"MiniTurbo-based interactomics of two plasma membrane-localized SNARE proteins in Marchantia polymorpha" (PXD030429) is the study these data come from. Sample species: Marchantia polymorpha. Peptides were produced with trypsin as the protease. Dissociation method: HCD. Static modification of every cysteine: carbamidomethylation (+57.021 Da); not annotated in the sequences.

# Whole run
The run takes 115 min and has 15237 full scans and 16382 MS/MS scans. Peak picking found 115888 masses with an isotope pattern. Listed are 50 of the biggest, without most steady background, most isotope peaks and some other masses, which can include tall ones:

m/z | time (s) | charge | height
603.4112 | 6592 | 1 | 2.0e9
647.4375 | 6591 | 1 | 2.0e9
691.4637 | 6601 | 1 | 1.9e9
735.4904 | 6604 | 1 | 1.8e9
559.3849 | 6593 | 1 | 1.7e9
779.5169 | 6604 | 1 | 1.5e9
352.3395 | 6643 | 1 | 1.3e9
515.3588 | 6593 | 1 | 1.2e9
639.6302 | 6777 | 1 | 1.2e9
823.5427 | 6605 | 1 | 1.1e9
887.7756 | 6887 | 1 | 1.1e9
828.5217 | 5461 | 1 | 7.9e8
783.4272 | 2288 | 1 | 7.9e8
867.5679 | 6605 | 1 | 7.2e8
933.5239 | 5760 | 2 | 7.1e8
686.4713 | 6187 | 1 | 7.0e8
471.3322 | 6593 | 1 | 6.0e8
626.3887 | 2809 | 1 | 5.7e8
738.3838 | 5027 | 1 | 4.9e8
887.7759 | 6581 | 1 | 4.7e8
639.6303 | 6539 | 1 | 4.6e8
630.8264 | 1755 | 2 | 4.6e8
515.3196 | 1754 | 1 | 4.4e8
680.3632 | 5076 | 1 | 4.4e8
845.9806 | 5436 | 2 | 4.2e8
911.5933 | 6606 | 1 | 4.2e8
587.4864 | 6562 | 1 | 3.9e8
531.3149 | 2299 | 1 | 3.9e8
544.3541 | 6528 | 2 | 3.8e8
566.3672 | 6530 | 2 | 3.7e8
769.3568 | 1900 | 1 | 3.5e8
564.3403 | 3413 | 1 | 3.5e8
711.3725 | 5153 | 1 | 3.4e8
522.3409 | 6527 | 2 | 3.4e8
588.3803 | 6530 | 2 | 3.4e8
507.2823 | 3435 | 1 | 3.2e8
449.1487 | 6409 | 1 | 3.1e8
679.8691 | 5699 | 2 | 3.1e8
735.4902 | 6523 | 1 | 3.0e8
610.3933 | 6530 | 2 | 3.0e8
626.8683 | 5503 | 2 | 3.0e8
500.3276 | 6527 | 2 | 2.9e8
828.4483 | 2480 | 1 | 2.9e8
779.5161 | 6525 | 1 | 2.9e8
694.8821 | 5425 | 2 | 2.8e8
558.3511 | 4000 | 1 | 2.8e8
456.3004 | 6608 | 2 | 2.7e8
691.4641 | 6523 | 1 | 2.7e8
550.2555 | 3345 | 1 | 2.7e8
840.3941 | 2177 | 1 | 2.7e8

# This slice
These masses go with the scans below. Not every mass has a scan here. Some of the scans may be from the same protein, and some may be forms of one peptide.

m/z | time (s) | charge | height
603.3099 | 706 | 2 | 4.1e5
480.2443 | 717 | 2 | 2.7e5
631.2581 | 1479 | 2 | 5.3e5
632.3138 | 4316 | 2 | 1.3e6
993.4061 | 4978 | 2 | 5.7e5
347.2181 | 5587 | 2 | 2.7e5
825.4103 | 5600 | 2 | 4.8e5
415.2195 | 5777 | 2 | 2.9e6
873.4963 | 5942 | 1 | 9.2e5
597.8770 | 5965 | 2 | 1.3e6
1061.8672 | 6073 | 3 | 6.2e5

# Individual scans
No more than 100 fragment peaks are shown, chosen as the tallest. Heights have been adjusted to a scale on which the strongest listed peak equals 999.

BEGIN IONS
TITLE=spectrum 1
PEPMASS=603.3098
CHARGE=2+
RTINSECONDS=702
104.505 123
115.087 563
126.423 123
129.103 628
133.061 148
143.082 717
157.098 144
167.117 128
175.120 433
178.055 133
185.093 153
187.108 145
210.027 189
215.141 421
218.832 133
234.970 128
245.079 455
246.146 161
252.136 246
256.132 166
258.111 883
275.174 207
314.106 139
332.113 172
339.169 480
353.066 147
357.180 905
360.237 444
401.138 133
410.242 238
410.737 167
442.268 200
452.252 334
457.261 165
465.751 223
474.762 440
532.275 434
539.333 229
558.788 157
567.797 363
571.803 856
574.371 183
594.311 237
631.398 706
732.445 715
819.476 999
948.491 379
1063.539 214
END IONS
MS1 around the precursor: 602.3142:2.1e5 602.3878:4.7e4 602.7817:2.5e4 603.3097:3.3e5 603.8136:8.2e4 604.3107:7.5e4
Peak labels: {"y1 +R": 175.120, "y3 +GK": 360.237, "y5 +TI": 574.371, "y6 +G": 631.398, "y7 +T": 732.445, "y8 +S": 819.476, "y8(2+)": 410.242, "y9(2+) +E": 474.762, "y10 +D": 1063.539, "y10(2+)": 532.275, "y11(2+) +A": 567.797, "b2 +AA": 143.082, "b3 +D": 258.111, "y9-H2O(2+)": 465.751, "y11-H2O(2+)": 558.788, "a2": 115.087, "precursor-H2O(2+)": 594.311, "internal-TI": 215.141, "internal-DE": 245.079, "internal-DES": 332.113}
Peptide matches:
1. AADESTGTIGKR (99%)
Protein: Fructose-bisphosphate aldolase (AXG93_4324s1250, A0A176VZW8)

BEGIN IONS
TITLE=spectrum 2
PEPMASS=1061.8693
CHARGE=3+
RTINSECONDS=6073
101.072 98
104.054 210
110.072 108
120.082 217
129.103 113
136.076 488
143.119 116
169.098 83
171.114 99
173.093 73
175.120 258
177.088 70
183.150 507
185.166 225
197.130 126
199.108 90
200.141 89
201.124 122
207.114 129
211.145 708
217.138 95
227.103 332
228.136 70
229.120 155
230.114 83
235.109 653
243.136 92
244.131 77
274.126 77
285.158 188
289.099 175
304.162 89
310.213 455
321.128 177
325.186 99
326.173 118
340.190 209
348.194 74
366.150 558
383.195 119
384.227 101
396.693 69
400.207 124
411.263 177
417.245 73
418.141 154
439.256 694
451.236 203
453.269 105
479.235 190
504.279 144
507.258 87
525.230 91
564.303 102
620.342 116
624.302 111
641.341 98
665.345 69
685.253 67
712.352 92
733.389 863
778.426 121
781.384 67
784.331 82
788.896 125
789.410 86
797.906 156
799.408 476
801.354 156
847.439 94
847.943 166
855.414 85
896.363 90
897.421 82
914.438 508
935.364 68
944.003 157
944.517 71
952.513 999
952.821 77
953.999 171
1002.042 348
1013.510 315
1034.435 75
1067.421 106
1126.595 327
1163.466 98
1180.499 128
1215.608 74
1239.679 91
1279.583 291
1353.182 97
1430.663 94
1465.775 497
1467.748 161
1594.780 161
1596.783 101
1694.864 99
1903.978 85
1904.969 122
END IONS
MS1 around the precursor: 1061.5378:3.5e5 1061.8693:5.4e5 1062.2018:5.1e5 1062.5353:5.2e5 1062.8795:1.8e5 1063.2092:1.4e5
Peak labels: {"y1 +R": 175.120, "y2 +E": 304.162, "y3 +I": 417.245, "y4 +S": 504.279, "y5 +H": 641.341, "y7 +GT": 799.408, "y7(2+)": 400.207, "y8 +D": 914.438, "y9 +V": 1013.510, "y9(2+)": 507.258, "y10 +L": 1126.595, "y11 +I": 1239.679, "y11(2+)": 620.342, "y13 +PE": 1465.775, "y13(2+)": 733.389, "y14 +E": 1594.780, "y14(2+)": 797.906, "y15(2+) +V": 847.439, "y17 +PI": 1903.978, "y17(2+)": 952.513, "y18(2+) +V": 1002.042, "b2 +YA": 235.109, "b3 +M": 366.150, "b4 +I": 479.235, "b7 +CQE": 896.363, "b9 +NG": 1067.421, "b10 +L": 1180.499, "b11 +V": 1279.583, "y4-NH3(2+)": 244.131, "y5-NH3": 624.302, "y7-H2O": 781.384, "y8-NH3": 897.421, "y14-H2O(2+)": 788.896, "y17-NH3(2+)": 944.003, "b10-NH3": 1163.466, "a2": 207.114, "a4": 451.236, "internal-GL-CO": 143.119, "internal-GL": 171.114, "internal-PI-CO": 183.150, "internal-VP": 197.130, "internal-EP-CO": 199.108, "internal-SI": 201.124, "internal-PI": 211.145, "internal-EP": 227.103, "internal-VE": 229.120, "internal-EI": 243.136, "internal-NGL": 285.158, "internal-CQ": 289.099, "internal-LVP": 310.213, "internal-VEP": 326.173, "internal-PEI": 340.190, "internal-NGLV": 384.227, "internal-CQE": 418.141, "internal-PIVE": 439.256, "internal-PEIL": 453.269, "immonium Q": 101.072, "immonium M": 104.054, "immonium H": 110.072, "immonium Y": 136.076, "y15(2+)+i": 847.943, "y17+i": 1904.969}
Peptide matches:
1. YAMICQENGLVPIVEPEILVDGTHSIER picked at isotope +1 (99%)
Protein: Fructose-bisphosphate aldolase (AXG93_4324s1250, A0A176VZW8)

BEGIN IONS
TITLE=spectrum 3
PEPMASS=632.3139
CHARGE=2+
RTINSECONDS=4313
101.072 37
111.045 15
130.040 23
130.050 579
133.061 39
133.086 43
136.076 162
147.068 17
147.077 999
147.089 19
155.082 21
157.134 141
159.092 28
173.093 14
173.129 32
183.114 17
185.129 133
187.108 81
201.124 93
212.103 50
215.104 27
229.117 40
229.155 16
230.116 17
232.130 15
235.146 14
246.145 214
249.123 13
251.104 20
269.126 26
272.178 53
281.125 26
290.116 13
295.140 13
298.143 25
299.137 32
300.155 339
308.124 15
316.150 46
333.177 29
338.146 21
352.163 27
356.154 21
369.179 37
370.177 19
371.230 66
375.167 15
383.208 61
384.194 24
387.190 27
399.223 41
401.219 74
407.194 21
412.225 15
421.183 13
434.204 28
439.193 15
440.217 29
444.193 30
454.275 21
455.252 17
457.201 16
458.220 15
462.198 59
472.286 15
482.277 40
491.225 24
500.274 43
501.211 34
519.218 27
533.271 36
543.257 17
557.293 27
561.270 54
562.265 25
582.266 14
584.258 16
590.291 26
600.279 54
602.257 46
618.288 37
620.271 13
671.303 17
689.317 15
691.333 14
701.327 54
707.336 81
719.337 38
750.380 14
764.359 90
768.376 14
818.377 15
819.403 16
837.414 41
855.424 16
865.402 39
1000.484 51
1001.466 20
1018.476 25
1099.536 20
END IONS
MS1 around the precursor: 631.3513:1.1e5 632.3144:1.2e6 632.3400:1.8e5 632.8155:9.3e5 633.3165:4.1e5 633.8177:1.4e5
Peak labels: {"y1 +Q": 147.077, "y2 +V": 246.145, "y7": 707.336, "y8 +G": 764.359, "y9 +T": 865.402, "b2 +AL": 185.129, "b3 +D": 300.155, "b4 +V": 399.223, "b5 +T": 500.274, "b6 +G": 557.293, "b10": 855.424, "b11 +Y": 1018.476, "y1-NH3": 130.050, "y2-NH3": 229.117, "y7-H2O": 689.317, "b9-H2O": 750.380, "b10-H2O": 837.414, "b11-H2O": 1000.484, "b12-H2O": 1099.536, "a2": 157.134, "a4": 371.230, "internal-GP": 155.082, "internal-VT-CO": 173.129, "internal-VT-H2O": 183.114, "internal-DV-CO": 187.108, "internal-VT": 201.124, "internal-GPG": 212.103, "internal-DV": 215.104, "internal-SY": 251.104, "internal-GPGG": 269.126, "internal-GSY-H2O": 290.116, "internal-PGGS": 299.137, "internal-GSY": 308.124, "internal-DVT": 316.150, "internal-GSYV": 407.194, "internal-PGGSY": 462.198, "internal-PGGSYV": 561.270, "immonium Q": 101.072, "immonium Y": 136.076}
Peptide matches:
1. ALDVTGPGGSYVQ (99%)
Protein: Uncharacterized protein (Mp_1g04040, A0AAF6ALA9)

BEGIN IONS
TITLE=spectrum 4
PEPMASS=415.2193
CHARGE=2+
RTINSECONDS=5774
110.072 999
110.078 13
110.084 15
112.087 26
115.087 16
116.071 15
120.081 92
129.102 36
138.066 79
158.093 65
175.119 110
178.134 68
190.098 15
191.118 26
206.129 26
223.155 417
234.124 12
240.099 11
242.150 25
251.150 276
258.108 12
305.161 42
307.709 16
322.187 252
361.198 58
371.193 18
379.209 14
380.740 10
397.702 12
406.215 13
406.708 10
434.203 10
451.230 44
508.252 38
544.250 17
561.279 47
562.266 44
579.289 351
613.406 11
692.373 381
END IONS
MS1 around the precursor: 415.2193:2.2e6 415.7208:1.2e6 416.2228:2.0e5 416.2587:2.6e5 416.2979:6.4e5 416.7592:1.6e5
Peak labels: {"y1 +R": 175.119, "y3 +GF": 379.209, "y5 +AE": 579.289, "b2 +IH": 251.150, "b3 +A": 322.187, "b4 +E": 451.230, "b5 +G": 508.252, "y1-NH3": 158.093, "y2-NH3": 305.161, "y3-H2O": 361.198, "y5-H2O": 561.279, "y5-NH3": 562.266, "a2": 223.155, "precursor-H2O(2+)": 406.215, "precursor-NH3(2+)": 406.708, "internal-AEG-H2O": 240.099, "internal-AEG": 258.108, "immonium H": 110.072, "immonium R-NH3": 112.087, "immonium F": 120.081}
Peptide matches:
1. IHAEGFR (85%)
2. HIAEGFR (10%)
Protein: Uncharacterized protein (Mp_1g04040, A0AAF6ALA9)

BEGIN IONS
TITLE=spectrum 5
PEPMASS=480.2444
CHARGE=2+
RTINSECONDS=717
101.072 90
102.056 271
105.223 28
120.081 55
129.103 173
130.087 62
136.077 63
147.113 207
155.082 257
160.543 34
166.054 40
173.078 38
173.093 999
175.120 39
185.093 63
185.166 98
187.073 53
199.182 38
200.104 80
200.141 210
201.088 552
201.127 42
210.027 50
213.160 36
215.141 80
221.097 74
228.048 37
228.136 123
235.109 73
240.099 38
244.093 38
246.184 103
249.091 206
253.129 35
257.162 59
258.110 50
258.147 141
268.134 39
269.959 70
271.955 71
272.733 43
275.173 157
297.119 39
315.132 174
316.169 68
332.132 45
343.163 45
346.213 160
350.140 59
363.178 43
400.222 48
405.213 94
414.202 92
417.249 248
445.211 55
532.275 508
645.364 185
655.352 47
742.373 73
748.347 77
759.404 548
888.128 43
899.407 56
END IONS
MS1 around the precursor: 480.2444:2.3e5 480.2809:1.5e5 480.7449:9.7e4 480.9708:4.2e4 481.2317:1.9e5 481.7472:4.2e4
Peak labels: {"y1 +K": 147.113, "y2 +Q": 275.173, "y3 +A": 346.213, "y4 +A": 417.249, "y5 +D": 532.275, "y6 +I": 645.364, "y7 +N": 759.404, "b2 +AE": 201.088, "b3 +N": 315.132, "y1-H2O": 129.103, "y1-NH3": 130.087, "y2-H2O": 257.162, "y2-NH3": 258.147, "y4-NH3": 400.222, "y7-NH3": 742.373, "b3-H2O": 297.119, "a2": 173.093, "internal-DA": 187.073, "internal-AQ": 200.104, "internal-NI-CO": 200.141, "internal-NI": 228.136, "internal-EN": 244.093, "internal-DAA": 258.110, "internal-NID": 343.163, "internal-NIDA": 414.202, "immonium Q": 101.072, "immonium E": 102.056}
Peptide matches:
1. AENIDAAQK (99%)
Protein: Fructose-bisphosphate aldolase (AXG93_4324s1250, A0A176VZW8)

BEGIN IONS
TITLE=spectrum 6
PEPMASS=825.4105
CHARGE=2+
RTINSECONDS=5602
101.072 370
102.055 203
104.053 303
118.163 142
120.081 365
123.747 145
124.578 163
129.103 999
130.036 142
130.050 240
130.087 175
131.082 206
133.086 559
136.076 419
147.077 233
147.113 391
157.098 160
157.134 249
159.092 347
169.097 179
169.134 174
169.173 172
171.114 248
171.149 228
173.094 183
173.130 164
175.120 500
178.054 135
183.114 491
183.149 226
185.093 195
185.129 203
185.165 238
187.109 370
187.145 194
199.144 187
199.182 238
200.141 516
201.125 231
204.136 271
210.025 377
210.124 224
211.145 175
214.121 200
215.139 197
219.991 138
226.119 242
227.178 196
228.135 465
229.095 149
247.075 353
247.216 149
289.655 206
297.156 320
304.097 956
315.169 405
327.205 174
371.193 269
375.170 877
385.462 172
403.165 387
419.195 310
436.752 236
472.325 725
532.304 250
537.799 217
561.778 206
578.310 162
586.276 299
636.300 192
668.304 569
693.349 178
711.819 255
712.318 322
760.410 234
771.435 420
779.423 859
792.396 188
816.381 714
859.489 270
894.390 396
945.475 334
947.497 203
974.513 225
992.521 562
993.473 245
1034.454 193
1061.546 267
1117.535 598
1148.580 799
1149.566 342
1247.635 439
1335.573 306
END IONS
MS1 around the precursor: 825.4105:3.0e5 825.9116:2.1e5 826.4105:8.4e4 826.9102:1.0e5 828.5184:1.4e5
Peak labels: {"y1 +K": 147.113, "y4 +KEQ": 532.304, "y7 +VDI": 859.489, "y8 +D": 974.513, "y9 +S": 1061.546, "y10 +S": 1148.580, "y11 +V": 1247.635, "b2 +MD": 247.075, "b3 +G": 304.097, "b4 +V": 403.165, "y1-H2O": 129.103, "y1-NH3": 130.087, "a4": 375.170, "immonium Q": 101.072, "immonium E": 102.055, "immonium M": 104.053}
Peptide matches:
1. MDGVVSSDVDIKEQK (99%)
Protein: HMA domain-containing protein (Mp_5g20370, A0AAF6BKD7)

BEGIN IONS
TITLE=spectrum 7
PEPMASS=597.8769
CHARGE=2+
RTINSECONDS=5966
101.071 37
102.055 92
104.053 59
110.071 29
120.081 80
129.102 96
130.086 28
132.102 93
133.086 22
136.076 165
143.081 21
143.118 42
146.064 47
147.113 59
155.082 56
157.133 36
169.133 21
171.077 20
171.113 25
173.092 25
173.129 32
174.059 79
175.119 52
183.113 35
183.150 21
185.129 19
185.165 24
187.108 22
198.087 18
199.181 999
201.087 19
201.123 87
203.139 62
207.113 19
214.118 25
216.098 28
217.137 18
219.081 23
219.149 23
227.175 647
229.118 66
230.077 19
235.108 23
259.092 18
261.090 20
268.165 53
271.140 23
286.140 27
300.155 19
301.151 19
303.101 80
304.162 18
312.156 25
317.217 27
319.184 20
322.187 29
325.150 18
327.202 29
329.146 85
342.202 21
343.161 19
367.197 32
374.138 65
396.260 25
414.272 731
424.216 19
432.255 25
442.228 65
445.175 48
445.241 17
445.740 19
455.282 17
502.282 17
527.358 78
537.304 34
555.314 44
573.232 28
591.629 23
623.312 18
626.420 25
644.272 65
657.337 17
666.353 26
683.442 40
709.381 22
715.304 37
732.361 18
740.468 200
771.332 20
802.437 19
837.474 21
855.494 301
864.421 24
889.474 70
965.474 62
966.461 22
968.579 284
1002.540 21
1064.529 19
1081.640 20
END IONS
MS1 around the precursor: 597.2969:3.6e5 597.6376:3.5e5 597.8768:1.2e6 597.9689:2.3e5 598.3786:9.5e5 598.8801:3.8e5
Peak labels: {"y1 +K": 147.113, "y3 +GI": 317.217, "y4 +P": 414.272, "y5 +I": 527.358, "y6 +V": 626.420, "y7 +G": 683.442, "y8 +G": 740.468, "y9 +D": 855.494, "y10 +L": 968.579, "b2 +LL": 227.175, "b4 +LD": 455.282, "y1-H2O": 129.102, "y1-NH3": 130.086, "y4-H2O": 396.260, "y9-H2O": 837.474, "a2": 199.181, "internal-GI-CO": 143.118, "internal-PG": 155.082, "internal-GI": 171.113, "internal-LD-CO": 201.123, "internal-GGV": 214.118, "internal-LD": 229.118, "internal-DGG": 230.077, "internal-IPG": 268.165, "internal-LDG": 286.140, "internal-GGVI": 327.202, "internal-DGGV": 329.146, "internal-LLD": 342.202, "internal-LDGG": 343.161}
Peptide matches:
1. LLLDGGVIPGIK (99%)
Protein: Fructose-bisphosphate aldolase (AXG93_4324s1250, A0A176VZW8)

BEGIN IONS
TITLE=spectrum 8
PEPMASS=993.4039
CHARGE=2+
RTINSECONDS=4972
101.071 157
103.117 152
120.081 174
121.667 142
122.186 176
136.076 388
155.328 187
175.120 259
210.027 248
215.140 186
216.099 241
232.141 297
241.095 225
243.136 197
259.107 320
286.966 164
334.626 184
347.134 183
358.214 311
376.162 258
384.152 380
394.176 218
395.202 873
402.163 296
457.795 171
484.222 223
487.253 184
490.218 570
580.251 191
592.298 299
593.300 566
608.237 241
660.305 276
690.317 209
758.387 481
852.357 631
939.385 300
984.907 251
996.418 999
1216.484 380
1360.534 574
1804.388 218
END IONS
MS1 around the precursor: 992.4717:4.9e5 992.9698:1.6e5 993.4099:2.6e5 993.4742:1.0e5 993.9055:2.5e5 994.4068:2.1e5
Peak labels: {"y1 +R": 175.120, "y2 +G": 232.141, "y3 +Y": 395.202, "y10": 852.357, "y11 +S": 939.385, "y12 +G": 996.418, "y13(2+) +Y": 580.251, "y14 +G": 1216.484, "y16 +GS": 1360.534, "b4": 259.107, "b4-H2O": 241.095, "b7-H2O": 608.237, "precursor-NH3(2+)": 984.907, "immonium F": 120.081, "immonium Y": 136.076}
Peptide matches:
1. GGGSYGFGSGYGSGGGGGGDYGR (90%)
Protein: RanBP2-type domain-containing protein (AXG93_4794s1160, A0A176VF23)

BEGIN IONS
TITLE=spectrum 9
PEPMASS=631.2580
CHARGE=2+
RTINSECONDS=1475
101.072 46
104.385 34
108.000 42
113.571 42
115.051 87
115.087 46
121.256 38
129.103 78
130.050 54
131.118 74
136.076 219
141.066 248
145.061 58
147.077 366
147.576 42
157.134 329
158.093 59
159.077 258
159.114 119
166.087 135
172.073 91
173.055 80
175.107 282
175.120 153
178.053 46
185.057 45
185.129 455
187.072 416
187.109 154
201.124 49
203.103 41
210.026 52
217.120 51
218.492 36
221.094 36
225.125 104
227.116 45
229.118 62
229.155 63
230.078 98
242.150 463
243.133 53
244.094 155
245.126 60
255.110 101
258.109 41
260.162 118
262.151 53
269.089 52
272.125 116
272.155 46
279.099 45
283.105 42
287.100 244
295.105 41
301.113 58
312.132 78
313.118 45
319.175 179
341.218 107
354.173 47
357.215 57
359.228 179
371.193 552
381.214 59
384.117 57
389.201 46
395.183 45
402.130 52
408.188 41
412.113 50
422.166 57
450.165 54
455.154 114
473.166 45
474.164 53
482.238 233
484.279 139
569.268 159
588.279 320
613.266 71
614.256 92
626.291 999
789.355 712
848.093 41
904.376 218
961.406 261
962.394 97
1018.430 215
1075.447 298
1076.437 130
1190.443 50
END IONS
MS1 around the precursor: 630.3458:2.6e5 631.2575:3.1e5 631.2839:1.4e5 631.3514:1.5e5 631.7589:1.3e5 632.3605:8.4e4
Peak labels: {"y1 +R": 175.120, "y2 +S": 262.151, "y3 +G": 319.175, "y4 +Y": 482.238, "y5 +S": 569.268, "y6 +G": 626.291, "y7 +Y": 789.355, "y7(2+)": 395.183, "y8 +D": 904.376, "y9 +G": 961.406, "y10 +G": 1018.430, "y11 +G": 1075.447, "b2 +AD": 187.072, "b3 +G": 244.094, "b4 +G": 301.113, "b6 +GD": 473.166, "y1-NH3": 158.093, "y2-NH3": 245.126, "b4-H2O": 283.105, "b6-H2O": 455.154, "a2": 159.077, "internal-GG": 115.051, "internal-GS": 145.061, "internal-GGG": 172.073, "internal-DG": 173.055, "internal-YG": 221.094, "internal-DGG": 230.078, "internal-DY": 279.099, "internal-DGGG": 287.100, "immonium Y": 136.076}
Peptide matches:
1. ADGGGDYGSYGSR (99%)
Protein: RanBP2-type domain-containing protein (AXG93_4794s1160, A0A176VF23)

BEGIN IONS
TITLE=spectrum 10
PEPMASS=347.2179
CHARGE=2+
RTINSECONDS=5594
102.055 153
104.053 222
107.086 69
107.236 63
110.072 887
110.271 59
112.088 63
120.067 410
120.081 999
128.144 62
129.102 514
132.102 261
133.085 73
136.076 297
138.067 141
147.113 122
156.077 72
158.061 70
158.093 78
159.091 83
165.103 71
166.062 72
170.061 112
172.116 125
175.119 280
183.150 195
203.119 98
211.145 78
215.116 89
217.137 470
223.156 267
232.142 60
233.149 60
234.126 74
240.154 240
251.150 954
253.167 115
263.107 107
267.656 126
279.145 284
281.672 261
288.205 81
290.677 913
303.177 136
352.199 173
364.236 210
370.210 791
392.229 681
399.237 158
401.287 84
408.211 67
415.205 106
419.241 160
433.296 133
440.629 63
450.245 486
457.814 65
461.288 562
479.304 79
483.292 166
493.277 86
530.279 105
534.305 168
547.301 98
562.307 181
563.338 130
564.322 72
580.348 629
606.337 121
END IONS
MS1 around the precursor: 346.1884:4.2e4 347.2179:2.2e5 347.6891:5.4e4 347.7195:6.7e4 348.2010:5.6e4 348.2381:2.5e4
Peak labels: no assignments
Peptide matches: no reliable match

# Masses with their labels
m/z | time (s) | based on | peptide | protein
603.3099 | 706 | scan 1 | AADESTGTIGKR | Fructose-bisphosphate aldolase (A0A176VZW8)
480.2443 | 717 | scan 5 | AENIDAAQK | Fructose-bisphosphate aldolase (A0A176VZW8)
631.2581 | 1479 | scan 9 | ADGGGDYGSYGSR | RanBP2-type domain-containing protein (A0A176VF23)
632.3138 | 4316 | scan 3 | ALDVTGPGGSYVQ | Uncharacterized protein (A0AAF6ALA9)
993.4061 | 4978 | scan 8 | GGGSYGFGSGYGSGGGGGGDYGR | RanBP2-type domain-containing protein (A0A176VF23)
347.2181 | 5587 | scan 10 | unassigned | -
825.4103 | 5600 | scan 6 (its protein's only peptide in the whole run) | MDGVVSSDVDIKEQK | HMA domain-containing protein (A0AAF6BKD7) (rests on one peptide)
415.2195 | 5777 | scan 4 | IHAEGFR | Uncharacterized protein (A0AAF6ALA9)
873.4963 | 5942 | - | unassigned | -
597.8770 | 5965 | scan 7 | LLLDGGVIPGIK | Fructose-bisphosphate aldolase (A0A176VZW8)
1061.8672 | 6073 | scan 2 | YAMICQENGLVPIVEPEILVDGTHSIER picked at isotope +1 | Fructose-bisphosphate aldolase (A0A176VZW8)

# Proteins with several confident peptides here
- Scans 1, 2, 5 and 7: 4 peptides of Fructose-bisphosphate aldolase (AXG93_4324s1250, A0A176VZW8). These scans cover residues 28-39, 92-103, 169-196 and 312-320 of its 367 residues.
- Scans 3 and 4: 2 peptides of Uncharacterized protein (Mp_1g04040, A0AAF6ALA9). These scans cover residues 42-48 and 70-82 of its 191 residues.
- Scans 8 and 9: 2 peptides of RanBP2-type domain-containing protein (AXG93_4794s1160, A0A176VF23). These scans cover residues 42-77 of its 520 residues.